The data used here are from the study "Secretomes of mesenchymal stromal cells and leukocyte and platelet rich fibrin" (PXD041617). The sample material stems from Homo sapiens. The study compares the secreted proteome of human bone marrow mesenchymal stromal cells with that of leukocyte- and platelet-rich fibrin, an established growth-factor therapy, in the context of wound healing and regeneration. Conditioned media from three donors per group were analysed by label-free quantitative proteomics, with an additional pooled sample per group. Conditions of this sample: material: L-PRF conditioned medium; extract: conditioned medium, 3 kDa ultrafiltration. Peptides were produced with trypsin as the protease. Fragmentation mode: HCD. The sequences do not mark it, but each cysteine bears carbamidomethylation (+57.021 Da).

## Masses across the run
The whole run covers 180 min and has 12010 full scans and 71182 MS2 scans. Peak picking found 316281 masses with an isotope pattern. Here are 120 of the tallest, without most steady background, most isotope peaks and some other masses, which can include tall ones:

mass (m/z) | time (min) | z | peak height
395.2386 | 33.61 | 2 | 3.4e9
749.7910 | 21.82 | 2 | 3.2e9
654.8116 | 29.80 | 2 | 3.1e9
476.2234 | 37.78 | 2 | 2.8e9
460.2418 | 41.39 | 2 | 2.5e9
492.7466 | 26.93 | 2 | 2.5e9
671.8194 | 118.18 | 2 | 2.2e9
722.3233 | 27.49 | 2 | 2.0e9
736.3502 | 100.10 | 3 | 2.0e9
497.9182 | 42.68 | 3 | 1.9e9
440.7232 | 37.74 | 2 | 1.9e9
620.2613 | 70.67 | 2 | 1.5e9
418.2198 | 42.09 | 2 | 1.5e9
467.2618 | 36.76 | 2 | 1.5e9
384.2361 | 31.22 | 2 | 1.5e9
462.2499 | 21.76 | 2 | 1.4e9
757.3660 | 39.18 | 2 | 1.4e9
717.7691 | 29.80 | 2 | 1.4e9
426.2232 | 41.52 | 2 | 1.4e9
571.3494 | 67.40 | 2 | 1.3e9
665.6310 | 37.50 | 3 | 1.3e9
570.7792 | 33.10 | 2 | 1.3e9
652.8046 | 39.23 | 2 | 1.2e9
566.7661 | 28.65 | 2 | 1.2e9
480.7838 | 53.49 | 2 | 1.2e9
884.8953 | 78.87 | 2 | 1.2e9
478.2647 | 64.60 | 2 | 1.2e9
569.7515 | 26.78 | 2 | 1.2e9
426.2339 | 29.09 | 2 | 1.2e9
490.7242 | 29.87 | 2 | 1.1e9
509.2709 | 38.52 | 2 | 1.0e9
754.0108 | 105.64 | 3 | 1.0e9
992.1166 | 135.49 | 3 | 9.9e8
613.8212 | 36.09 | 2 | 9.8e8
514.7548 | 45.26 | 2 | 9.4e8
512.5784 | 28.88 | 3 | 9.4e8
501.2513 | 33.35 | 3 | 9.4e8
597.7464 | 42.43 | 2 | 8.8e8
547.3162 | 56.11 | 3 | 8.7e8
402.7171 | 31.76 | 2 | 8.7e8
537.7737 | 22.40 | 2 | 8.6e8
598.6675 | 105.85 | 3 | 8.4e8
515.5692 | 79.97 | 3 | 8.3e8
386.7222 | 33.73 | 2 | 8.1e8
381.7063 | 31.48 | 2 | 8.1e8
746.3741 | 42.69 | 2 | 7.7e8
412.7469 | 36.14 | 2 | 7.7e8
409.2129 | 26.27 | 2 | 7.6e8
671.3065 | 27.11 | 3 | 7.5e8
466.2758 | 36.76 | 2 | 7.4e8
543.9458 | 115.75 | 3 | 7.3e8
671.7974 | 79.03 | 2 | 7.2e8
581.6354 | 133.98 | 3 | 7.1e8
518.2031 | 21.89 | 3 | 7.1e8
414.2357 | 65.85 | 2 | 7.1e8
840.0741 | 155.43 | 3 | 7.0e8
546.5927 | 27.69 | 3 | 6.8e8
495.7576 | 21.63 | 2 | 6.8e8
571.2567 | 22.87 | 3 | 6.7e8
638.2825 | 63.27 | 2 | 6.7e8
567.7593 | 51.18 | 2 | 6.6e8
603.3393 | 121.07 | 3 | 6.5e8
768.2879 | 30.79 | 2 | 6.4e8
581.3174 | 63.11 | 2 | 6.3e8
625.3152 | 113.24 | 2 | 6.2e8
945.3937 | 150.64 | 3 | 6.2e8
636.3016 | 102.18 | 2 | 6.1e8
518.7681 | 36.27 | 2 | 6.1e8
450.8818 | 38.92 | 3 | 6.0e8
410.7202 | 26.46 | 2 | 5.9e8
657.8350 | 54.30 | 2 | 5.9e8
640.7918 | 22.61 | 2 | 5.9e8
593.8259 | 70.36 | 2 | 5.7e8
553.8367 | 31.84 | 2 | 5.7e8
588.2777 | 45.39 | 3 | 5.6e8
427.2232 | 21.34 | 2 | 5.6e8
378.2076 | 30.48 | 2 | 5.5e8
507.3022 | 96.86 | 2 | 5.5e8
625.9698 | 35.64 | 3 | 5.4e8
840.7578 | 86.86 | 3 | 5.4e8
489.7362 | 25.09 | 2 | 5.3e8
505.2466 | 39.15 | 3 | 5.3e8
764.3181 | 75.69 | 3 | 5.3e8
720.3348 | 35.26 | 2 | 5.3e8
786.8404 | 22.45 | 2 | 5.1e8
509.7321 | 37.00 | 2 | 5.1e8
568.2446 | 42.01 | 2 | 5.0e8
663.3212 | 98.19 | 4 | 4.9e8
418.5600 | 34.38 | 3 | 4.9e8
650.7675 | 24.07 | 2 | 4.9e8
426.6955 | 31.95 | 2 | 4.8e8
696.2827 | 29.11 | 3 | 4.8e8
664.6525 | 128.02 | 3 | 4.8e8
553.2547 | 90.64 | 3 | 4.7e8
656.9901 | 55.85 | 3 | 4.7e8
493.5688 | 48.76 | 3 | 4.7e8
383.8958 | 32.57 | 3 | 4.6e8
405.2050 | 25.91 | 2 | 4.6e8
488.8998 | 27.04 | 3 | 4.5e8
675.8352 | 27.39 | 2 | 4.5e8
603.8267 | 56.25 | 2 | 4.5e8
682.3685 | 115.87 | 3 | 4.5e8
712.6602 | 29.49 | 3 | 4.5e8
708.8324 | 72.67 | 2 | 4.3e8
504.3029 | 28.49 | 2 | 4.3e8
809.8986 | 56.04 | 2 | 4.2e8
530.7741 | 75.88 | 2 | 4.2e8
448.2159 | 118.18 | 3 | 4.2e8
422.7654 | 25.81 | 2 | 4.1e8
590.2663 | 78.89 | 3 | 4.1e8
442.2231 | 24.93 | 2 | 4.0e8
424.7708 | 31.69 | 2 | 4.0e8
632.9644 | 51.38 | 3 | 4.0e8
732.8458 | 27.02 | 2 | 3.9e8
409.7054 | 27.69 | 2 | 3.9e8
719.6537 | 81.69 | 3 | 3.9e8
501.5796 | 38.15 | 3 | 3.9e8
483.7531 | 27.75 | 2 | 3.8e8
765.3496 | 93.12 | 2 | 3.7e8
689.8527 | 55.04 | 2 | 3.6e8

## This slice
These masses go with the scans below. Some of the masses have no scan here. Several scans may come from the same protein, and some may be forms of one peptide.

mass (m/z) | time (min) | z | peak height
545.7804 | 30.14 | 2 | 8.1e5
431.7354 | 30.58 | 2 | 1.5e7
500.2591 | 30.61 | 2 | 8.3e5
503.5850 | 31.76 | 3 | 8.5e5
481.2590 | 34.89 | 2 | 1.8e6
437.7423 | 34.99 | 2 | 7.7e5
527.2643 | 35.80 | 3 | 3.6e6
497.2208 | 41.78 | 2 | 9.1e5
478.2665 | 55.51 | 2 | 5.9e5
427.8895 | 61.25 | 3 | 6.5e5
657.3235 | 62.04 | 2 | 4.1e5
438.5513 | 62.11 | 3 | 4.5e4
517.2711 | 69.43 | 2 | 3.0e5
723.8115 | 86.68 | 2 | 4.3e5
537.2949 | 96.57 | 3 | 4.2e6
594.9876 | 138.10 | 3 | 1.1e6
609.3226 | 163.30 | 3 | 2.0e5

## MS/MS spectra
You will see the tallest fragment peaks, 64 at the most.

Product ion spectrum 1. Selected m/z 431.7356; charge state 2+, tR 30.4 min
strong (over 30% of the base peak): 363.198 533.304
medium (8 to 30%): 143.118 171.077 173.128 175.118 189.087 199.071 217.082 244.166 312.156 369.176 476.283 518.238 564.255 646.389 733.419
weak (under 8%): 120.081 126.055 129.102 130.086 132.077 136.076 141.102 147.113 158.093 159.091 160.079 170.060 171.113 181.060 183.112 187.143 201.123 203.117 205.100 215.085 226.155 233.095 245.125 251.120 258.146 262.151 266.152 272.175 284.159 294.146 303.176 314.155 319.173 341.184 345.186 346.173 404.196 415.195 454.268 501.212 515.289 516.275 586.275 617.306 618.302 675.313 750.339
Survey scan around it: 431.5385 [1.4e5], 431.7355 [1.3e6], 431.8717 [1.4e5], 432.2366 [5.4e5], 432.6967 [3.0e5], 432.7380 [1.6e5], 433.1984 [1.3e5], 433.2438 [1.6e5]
Top hit: ESLGITSR
ID confidence: 99%
Source protein: Complement component C8 alpha chain (C8A, P07357)
Labelled peaks: y1 (175.118), y2 (262.151), y3 (363.198), y4 (476.283), y5 (533.304), y6 (646.389), y7 (733.419), b2 (217.082), y1-NH3 (158.093), y2-NH3 (245.125), y3-H2O (345.186), y3-NH3 (346.173), y5-H2O (515.289), y5-NH3 (516.275), b2-H2O (199.071), b3-H2O (312.156), b4-H2O (369.176), a2 (189.087), LG-CO internal (143.118), LG internal (171.113), SL-CO internal (173.128), SL-H2O internal (183.112), SL internal (201.123), SLG internal (258.146)

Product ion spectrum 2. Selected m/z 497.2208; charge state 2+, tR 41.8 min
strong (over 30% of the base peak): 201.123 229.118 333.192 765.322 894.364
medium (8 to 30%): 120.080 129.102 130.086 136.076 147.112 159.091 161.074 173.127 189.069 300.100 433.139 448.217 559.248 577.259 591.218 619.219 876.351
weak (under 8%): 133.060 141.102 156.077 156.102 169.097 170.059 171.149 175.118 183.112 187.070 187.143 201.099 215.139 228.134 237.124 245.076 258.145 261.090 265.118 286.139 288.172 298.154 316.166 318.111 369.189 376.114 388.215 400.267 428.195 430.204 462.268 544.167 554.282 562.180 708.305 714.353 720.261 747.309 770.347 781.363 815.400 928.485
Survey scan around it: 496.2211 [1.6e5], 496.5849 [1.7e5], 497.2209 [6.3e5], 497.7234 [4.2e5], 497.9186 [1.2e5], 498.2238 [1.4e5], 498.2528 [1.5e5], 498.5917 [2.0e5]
Top hit: VEGMEDWK
ID confidence: 99%
Source protein: Zinc-alpha-2-glycoprotein (AZGP1, P25311)
Labelled peaks: y1 (147.112), y2 (333.192), y3 (448.217), y4 (577.259), y5 (708.305), y6 (765.322), y7 (894.364), b2 (229.118), b3 (286.139), y1-H2O (129.102), y1-NH3 (130.086), y2-NH3 (316.166), y3-H2O (430.204), y4-H2O (559.248), y6-H2O (747.309), y7-H2O (876.351), a2 (201.123), a3 (258.145), GM-CO internal (161.074), EG internal (187.070), GM internal (189.069), ED internal (245.076), ME internal (261.090), EGM-H2O internal (300.100), EGM internal (318.111), MED internal (376.114), GMED internal (433.139), imm W (159.091)

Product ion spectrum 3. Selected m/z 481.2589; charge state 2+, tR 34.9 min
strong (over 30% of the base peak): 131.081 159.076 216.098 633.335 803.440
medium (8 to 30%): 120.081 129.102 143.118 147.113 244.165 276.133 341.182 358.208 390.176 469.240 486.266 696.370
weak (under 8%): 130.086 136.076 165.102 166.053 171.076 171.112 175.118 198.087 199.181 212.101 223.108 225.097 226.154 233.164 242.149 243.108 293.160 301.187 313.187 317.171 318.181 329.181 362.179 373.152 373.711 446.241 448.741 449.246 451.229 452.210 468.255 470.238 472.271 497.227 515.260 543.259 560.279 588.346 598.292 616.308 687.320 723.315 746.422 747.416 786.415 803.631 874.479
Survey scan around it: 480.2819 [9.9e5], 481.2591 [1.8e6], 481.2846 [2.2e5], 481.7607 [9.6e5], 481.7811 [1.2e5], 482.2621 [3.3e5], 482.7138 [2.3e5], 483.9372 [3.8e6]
Top hit: SAGLFQNPK
ID confidence: 99%
Source protein: Copper chaperone for superoxide dismutase (CCS, O14618)
Labelled peaks: y1 (147.113), y2 (244.165), y3 (358.208), y4 (486.266), y5 (633.335), y5^2 (317.171), y6 (746.422), y6^2 (373.711), y7 (803.440), y8 (874.479), b2 (159.076), b3 (216.098), b4 (329.181), y1-H2O (129.102), y1-NH3 (130.086), y2-H2O (226.154), y3-NH3 (341.182), y4-H2O (468.255), y4-NH3 (469.240), y5-NH3 (616.308), y7-NH3 (786.415), b3-H2O (198.087), a2 (131.081), a4 (301.187), GL-CO internal (143.118), GL internal (171.112), NP internal (212.101), AGL internal (242.149), QN internal (243.108), FQ internal (276.133), GLF internal (318.181), FQN internal (390.176), GLFQ internal (446.241), imm F (120.081)

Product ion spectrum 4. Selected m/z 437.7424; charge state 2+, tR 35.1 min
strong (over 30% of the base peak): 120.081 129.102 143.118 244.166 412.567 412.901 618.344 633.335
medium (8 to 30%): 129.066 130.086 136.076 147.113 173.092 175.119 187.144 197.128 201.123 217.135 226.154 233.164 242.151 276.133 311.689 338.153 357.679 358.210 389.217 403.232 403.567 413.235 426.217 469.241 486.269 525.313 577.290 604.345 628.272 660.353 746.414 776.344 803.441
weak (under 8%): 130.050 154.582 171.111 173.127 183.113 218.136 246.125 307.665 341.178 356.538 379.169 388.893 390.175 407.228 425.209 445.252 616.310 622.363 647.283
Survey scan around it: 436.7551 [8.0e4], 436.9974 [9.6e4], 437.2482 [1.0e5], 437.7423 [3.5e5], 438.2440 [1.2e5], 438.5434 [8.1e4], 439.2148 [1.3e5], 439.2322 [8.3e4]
Against scan 3, the neutral mass is about 87.03 Da lighter. Shared peaks include scan 3's y1, y2, y3, y4, y5, y6 and y7. Shifted by that mass: scan 3's b3 to 129.066 (b2 here), b4 to 242.151 (b3 here).
Top hit: AGLFQNPK
ID confidence: 99%
Source protein: Copper chaperone for superoxide dismutase (CCS, O14618)
Labelled peaks: y1 (147.113), y2 (244.166), y3 (358.210), y4 (486.269), y5 (633.335), y6 (746.414), y7 (803.441), b2 (129.066), b3 (242.151), b4 (389.217), y1-H2O (129.102), y1-NH3 (130.086), y2-H2O (226.154), y3-NH3 (341.178), y4-NH3 (469.241), y5-NH3 (616.310), FQN internal (390.175), imm F (120.081)

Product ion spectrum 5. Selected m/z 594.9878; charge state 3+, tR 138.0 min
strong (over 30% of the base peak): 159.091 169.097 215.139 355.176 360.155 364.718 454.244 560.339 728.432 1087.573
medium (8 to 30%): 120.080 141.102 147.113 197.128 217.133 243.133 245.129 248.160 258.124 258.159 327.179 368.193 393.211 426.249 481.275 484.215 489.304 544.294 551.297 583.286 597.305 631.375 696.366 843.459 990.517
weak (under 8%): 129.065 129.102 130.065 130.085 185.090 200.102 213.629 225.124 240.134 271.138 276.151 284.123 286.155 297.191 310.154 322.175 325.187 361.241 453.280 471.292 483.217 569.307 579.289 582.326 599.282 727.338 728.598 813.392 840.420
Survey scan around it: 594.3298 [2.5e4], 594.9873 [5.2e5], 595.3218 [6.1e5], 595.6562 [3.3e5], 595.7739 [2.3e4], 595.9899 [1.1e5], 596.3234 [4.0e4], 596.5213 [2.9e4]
Top hit: EIPAWVPFDPAAQITK
ID confidence: 99%
Source protein: Zinc-alpha-2-glycoprotein (AZGP1, P25311)
Labelled peaks: y1 (147.113), y2 (248.160), y3 (361.241), y4 (489.304), y5 (560.339), y6 (631.375), y7 (728.432), y7^2 (364.718), y8 (843.459), y9 (990.517), y10 (1087.573), y10^2 (544.294), b2 (243.133), b5 (597.305), b6 (696.366), y1-H2O (129.102), y1-NH3 (130.085), y4-H2O (471.292), b2-H2O (225.124), b3-H2O (322.175), b4-H2O (393.211), b5-H2O (579.289), a2 (215.139), a5 (569.307), PA-CO internal (141.102), PA internal (169.097), VP internal (197.128), AQ internal (200.102), PF-CO internal (217.133), PAA internal (240.134), PF internal (245.129), AW internal (258.124), WV-CO internal (258.159), AAQ internal (271.138), DPA internal (284.123), WV internal (286.155), PAW internal (355.176), PFD internal (360.155), PAAQ internal (368.193), PAWV internal (454.244), PAAQI internal (481.275), PAWVP internal (551.297), PAAQIT internal (582.326), PFDPAA internal (599.282), imm F (120.080), imm W (159.091)

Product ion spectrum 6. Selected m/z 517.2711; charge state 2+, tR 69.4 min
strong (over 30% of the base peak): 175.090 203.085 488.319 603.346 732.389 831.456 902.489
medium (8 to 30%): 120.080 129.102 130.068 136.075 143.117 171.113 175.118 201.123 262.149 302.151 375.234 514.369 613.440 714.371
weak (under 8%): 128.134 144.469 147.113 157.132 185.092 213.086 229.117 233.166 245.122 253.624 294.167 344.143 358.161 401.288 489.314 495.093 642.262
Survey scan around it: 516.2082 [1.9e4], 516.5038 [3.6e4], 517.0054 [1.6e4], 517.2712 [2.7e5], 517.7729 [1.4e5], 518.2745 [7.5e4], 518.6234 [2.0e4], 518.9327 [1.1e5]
Top hit: MAVEDIISR
ID confidence: 99%
Source protein: Complement component C8 alpha chain (C8A, P07357)
Labelled peaks: y1 (175.118), y2 (262.149), y3 (375.234), y4 (488.319), y5 (603.346), y6 (732.389), y7 (831.456), y8 (902.489), b2 (203.085), b3 (302.151), y2-NH3 (245.122), y6-H2O (714.371), a2 (175.090), AV-CO internal (143.117), AV internal (171.113), IS internal (201.123), VE internal (229.117), VED internal (344.143), EDI internal (358.161)

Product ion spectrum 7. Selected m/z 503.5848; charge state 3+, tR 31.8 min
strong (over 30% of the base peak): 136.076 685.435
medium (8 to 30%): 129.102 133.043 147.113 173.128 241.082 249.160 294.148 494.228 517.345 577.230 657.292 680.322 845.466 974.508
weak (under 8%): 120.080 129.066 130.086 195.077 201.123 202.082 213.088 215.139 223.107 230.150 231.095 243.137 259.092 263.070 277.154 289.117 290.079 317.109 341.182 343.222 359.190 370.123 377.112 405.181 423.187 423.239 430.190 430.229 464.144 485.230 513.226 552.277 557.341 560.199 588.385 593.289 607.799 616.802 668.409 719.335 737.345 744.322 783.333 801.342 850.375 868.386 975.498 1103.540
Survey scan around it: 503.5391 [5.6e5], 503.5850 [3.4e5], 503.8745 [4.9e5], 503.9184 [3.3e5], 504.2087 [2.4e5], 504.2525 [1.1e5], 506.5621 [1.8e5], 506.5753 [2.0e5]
Top hit: YLEEECPATLRK
ID confidence: 99%
Source protein: Zinc-alpha-2-glycoprotein (AZGP1, P25311)
Labelled peaks: y1 (147.113), y4 (517.345), y5 (588.385), y6 (685.435), y6^2 (343.222), y7 (845.466), y7^2 (423.239), y8 (974.508), y9 (1103.540), y9^2 (552.277), y10^2 (616.802), b2 (277.154), y1-H2O (129.102), y1-NH3 (130.086), y6-NH3 (668.409), y10-H2O^2 (607.799), a2 (249.160), TL internal (215.139), EE-CO internal (231.095), EE-H2O internal (241.082), EE internal (259.092), EC internal (290.079), imm C(cam) (133.043), imm Y (136.076)

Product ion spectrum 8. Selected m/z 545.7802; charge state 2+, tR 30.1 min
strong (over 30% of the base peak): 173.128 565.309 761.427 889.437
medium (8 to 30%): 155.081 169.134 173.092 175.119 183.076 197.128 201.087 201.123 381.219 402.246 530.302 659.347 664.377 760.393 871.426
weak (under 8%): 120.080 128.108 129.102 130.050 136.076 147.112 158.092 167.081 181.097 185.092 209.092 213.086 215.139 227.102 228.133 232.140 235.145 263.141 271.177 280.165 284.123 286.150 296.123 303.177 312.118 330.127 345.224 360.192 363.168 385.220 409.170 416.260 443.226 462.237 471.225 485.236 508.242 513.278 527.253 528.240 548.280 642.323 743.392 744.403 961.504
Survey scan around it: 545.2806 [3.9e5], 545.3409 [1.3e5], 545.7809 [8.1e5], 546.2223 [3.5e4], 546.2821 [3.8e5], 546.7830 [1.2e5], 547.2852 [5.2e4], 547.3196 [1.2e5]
Top hit: EAEPVYVQR
ID confidence: 99%
Source protein: Zinc-alpha-2-glycoprotein (AZGP1, P25311)
Labelled peaks: y1 (175.119), y2 (303.177), y3 (402.246), y4 (565.309), y5 (664.377), y6 (761.427), y6^2 (381.219), y8 (961.504), b2 (201.087), b3 (330.127), y1-NH3 (158.092), y2-NH3 (286.150), y3-NH3 (385.220), y4-NH3 (548.280), y6-NH3 (744.403), b2-H2O (183.076), b3-H2O (312.118), b4-H2O (409.170), b5-H2O (508.242), a2 (173.092), PV-CO internal (169.134), PV internal (197.128), EP-H2O internal (209.092), EP internal (227.102), VQ internal (228.133), VY-CO internal (235.145), VY internal (263.141), PVY internal (360.192), imm Y (136.076)

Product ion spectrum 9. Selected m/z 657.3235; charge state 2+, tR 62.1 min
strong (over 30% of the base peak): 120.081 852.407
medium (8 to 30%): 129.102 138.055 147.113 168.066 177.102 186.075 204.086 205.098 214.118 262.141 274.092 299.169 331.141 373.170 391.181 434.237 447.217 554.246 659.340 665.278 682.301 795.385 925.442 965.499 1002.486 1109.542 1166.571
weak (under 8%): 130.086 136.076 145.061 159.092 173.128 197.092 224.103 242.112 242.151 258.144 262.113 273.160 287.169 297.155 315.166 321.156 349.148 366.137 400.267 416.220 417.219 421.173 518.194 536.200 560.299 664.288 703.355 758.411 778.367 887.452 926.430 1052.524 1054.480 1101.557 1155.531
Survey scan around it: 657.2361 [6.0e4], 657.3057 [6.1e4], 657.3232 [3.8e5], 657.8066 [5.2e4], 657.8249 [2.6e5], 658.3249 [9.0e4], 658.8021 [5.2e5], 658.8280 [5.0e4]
Top hit: FGGSLGIQYEDK
ID confidence: 99%
Source protein: Complement component C8 alpha chain (C8A, P07357)
Labelled peaks: y1 (147.113), y2 (262.141), y3 (391.181), y4 (554.246), y5 (682.301), y6 (795.385), y7 (852.407), y8 (965.499), y10 (1109.542), y11 (1166.571), b2 (205.098), b4 (349.148), b10 (1052.524), y1-H2O (129.102), y1-NH3 (130.086), y3-H2O (373.170), y5-H2O (664.288), y5-NH3 (665.278), y6-NH3 (778.367), b4-H2O (331.141), a2 (177.102), a4 (321.156), GS internal (145.061), IQ internal (242.151), GSL internal (258.144), GIQ internal (299.169), GGSL internal (315.166), QYE internal (421.173), QYED internal (536.200), imm F (120.081), imm Y (136.076)

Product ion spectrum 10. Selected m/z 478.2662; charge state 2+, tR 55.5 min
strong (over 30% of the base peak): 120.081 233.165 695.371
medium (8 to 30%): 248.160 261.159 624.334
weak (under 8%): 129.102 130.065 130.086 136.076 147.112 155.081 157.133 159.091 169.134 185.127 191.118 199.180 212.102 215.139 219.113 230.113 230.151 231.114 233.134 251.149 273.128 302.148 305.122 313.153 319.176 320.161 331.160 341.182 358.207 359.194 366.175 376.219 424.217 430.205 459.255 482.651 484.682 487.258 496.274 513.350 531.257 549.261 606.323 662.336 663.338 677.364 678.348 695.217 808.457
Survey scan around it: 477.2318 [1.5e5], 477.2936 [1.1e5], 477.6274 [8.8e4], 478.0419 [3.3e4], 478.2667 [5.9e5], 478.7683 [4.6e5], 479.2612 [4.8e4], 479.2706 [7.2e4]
Top hit: FLAFTQTK
ID confidence: 99%
Source protein: Tetranectin (CLEC3B, P05452)
Labelled peaks: y1 (147.112), y2 (248.160), y3 (376.219), y5 (624.334), y6 (695.371), y7 (808.457), b2 (261.159), y1-H2O (129.102), y1-NH3 (130.086), y2-H2O (230.151), y3-H2O (358.207), y3-NH3 (359.194), y4-H2O (459.255), y5-H2O (606.323), y6-H2O (677.364), y6-NH3 (678.348), a2 (233.165), LA-CO internal (157.133), LA internal (185.127), AF-CO internal (191.118), TQ-H2O internal (212.102), AF internal (219.113), TQ internal (230.113), AFT-H2O internal (302.148), TQT-H2O internal (313.153), AFT internal (320.161), TQT internal (331.160), imm F (120.081)

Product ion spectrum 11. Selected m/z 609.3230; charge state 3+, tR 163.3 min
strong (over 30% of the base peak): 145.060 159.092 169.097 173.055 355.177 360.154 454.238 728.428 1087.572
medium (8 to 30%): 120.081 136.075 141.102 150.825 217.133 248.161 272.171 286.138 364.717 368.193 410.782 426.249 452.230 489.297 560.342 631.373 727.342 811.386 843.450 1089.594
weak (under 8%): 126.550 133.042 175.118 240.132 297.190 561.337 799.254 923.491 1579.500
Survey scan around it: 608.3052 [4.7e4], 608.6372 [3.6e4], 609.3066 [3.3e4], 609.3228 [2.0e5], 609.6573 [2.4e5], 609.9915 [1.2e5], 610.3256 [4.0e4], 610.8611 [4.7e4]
Against scan 5, the neutral mass is about 43.01 Da heavier. The peaks in common include that scan's y2, y4, y5, y6, y7, y7^2, y8 and y10. Moved by the same mass: that scan's b2 to 286.138.
Top hit: (carb)-EIPAWVPFDPAAQITK
ID confidence: 90%
Source protein: Zinc-alpha-2-glycoprotein (AZGP1, P25311)
Labelled peaks: y2 (248.161), y4 (489.297), y5 (560.342), y6 (631.373), y7 (728.428), y7^2 (364.717), y8 (843.450), y10 (1087.572), b1 (173.055), b2 (286.138), b4 (454.238), a1 (145.060), PA-CO internal (141.102), PA internal (169.097), PAA internal (240.132), PAW internal (355.177), PFD internal (360.154), PAAQ internal (368.193), imm F (120.081), imm W (159.092)

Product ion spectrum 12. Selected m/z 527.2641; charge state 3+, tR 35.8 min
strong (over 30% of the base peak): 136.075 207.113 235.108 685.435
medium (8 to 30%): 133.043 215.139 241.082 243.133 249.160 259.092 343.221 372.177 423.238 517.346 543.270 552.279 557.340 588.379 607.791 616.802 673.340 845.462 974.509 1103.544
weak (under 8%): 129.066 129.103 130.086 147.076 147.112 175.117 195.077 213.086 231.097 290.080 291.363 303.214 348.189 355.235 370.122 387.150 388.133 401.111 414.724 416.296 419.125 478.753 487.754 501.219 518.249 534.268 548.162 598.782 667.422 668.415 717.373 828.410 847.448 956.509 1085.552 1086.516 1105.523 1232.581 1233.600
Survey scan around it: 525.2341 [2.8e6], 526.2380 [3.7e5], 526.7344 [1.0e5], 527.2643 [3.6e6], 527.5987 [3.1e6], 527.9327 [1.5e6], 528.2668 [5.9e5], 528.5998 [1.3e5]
Compared with scan 7, this peptide measures about 71.04 Da heavier. Shared peaks include that scan's y6, y6^2, y7, y7^2, y8, y9, y9^2 and y10^2. Moved by the same mass: that scan's b2 to 348.189 (b3 here).
Top hit: AYLEEECPATLRK
ID confidence: 99%
Source protein: Zinc-alpha-2-glycoprotein (AZGP1, P25311)
Labelled peaks: y1 (147.112), y2 (303.214), y3 (416.296), y4 (517.346), y5 (588.379), y6 (685.435), y6^2 (343.221), y7 (845.462), y7^2 (423.238), y8 (974.509), y8^2 (487.754), y9 (1103.544), y9^2 (552.279), y10 (1232.581), y10^2 (616.802), y11^2 (673.340), b2 (235.108), b3 (348.189), y1-H2O (129.103), y1-NH3 (130.086), y6-H2O (667.422), y6-NH3 (668.415), y7-NH3^2 (414.724), y8-H2O (956.509), y8-H2O^2 (478.753), y9-H2O (1085.552), y9-NH3 (1086.516), y9-H2O^2 (543.270), y10-H2O^2 (607.791), a2 (207.113), TL internal (215.139), EE-CO internal (231.097), EE-H2O internal (241.082), LE internal (243.133), EE internal (259.092), EC internal (290.080), EEE-H2O internal (370.122), LEE internal (372.177), EEE internal (388.133), EEC-H2O internal (401.111), EEC internal (419.125), LEEE internal (501.219), EEEC internal (548.162), imm C(cam) (133.043), imm Y (136.075)

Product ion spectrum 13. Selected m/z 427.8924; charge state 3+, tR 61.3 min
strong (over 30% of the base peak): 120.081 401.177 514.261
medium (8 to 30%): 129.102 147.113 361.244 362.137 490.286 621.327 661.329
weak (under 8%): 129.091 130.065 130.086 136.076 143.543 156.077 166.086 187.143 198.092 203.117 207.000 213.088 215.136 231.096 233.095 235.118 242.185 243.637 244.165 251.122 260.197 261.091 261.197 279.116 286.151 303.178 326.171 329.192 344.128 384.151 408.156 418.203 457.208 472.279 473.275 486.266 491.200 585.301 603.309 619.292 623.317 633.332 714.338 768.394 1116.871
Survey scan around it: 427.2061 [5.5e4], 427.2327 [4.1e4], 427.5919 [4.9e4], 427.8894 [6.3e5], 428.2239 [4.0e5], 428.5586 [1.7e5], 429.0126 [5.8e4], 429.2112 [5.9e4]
Top hit: REDIFMETLK
ID confidence: 90%
Source protein: Zinc-alpha-2-glycoprotein (AZGP1, P25311)
Labelled peaks: y1 (147.113), y2 (260.197), y3 (361.244), y4 (490.286), y5 (621.327), y6 (768.394), b2 (286.151), b3 (401.177), b4 (514.261), b5 (661.329), y1-H2O (129.102), y1-NH3 (130.086), y2-H2O (242.185), y4-H2O (472.279), b3-NH3 (384.151), a4 (486.266), a5 (633.332), ET-H2O internal (213.088), ET internal (231.096), ME-CO internal (233.095), FM-CO internal (251.122), ME internal (261.091), FM internal (279.116), MET-H2O internal (344.128), MET internal (362.137), FME internal (408.156), imm F (120.081)

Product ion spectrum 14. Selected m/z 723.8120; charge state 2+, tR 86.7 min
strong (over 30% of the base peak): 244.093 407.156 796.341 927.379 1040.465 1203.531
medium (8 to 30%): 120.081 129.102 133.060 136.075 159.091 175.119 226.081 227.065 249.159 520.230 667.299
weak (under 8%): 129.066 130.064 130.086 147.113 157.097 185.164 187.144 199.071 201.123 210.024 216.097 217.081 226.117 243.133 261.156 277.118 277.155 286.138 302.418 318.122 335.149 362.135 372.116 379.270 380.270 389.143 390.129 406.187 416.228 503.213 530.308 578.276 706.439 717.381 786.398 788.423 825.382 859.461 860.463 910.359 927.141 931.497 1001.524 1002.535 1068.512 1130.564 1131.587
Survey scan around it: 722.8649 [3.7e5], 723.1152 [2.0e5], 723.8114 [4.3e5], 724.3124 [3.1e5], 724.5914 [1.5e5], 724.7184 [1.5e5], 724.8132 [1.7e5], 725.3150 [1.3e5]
Top hit: DQYLMEFNACR
ID confidence: 99%
Source protein: Complement component C8 alpha chain (C8A, P07357)
Labelled peaks: y1 (175.119), y2 (335.149), y3 (406.187), y5 (667.299), y6 (796.341), y8 (1040.465), y9 (1203.531), b2 (244.093), b3 (407.156), b7 (927.379), y2-NH3 (318.122), b2-H2O (226.081), b2-NH3 (227.065), b3-H2O (389.143), b3-NH3 (390.129), b4-NH3 (503.213), b7-NH3 (910.359), a2 (216.097), YL-CO internal (249.159), EF internal (277.118), YL internal (277.155), imm F (120.081), imm Y (136.075)

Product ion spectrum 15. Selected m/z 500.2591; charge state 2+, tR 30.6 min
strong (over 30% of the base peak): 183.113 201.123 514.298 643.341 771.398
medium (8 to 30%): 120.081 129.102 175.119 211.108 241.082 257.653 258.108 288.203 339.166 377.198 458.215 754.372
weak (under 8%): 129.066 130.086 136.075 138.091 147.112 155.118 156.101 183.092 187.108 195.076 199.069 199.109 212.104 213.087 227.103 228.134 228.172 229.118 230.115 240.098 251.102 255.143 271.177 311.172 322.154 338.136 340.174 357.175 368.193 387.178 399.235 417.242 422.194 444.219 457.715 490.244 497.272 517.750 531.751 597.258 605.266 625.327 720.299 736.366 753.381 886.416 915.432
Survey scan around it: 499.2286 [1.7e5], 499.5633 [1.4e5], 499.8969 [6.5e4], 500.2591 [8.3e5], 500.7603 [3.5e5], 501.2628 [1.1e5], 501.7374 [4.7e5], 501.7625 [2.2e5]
Top hit: EVQEPELR
ID confidence: 99%
Source protein: Zinc-alpha-2-glycoprotein (AZGP1, P25311)
Labelled peaks: y1 (175.119), y2 (288.203), y3 (417.242), y4 (514.298), y4^2 (257.653), y5 (643.341), y6 (771.398), b2 (229.118), b3 (357.175), y2-NH3 (271.177), y3-H2O (399.235), y4-NH3 (497.272), y5-H2O (625.327), y6-H2O (753.381), y6-NH3 (754.372), y6-H2O^2 (377.198), b2-H2O (211.108), b3-H2O (339.166), a2 (201.123), EP-CO internal (199.109), EP internal (227.103), VQ internal (228.134), QE-CO internal (230.115), QE-H2O internal (240.098), QE internal (258.108)

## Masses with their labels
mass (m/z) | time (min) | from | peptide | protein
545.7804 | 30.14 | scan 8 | EAEPVYVQR | AZGP1
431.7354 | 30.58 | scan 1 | ESLGITSR | C8A
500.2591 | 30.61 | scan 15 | EVQEPELR | AZGP1
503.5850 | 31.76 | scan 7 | YLEEECPATLRK | AZGP1
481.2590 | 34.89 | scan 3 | SAGLFQNPK | CCS
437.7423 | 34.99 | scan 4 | AGLFQNPK | CCS
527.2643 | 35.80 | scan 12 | AYLEEECPATLRK | AZGP1
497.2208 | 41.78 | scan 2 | VEGMEDWK | AZGP1
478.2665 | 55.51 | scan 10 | FLAFTQTK | CLEC3B
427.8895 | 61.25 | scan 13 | REDIFMETLK | AZGP1
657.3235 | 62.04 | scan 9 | FGGSLGIQYEDK | C8A
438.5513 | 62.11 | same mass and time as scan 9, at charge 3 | FGGSLGIQYEDK | C8A
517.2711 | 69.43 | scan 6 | MAVEDIISR | C8A
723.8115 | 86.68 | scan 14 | DQYLMEFNACR | C8A
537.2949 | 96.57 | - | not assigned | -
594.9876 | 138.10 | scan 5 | EIPAWVPFDPAAQITK | AZGP1
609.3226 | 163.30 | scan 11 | (carb)-EIPAWVPFDPAAQITK | AZGP1

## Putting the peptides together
- Scans 1, 6, 9 and 14: 4 peptides of Complement component C8 alpha chain (C8A, P07357). These scans cover residues 363-370, 376-387, 414-422 and 488-498 of its 584 residues.
- Scans 2, 5, 7, 8, 11, 12, 13 and 15: 7 peptides of Zinc-alpha-2-glycoprotein (AZGP1, P25311). These scans cover residues 77-84, 93-102, 150-165, 169-177, 180-192 and 244-251 of its 298 residues.
- Scans 3 and 4: 2 peptides of Copper chaperone for superoxide dismutase (CCS, O14618). These scans cover residues 233-241 of its 274 residues.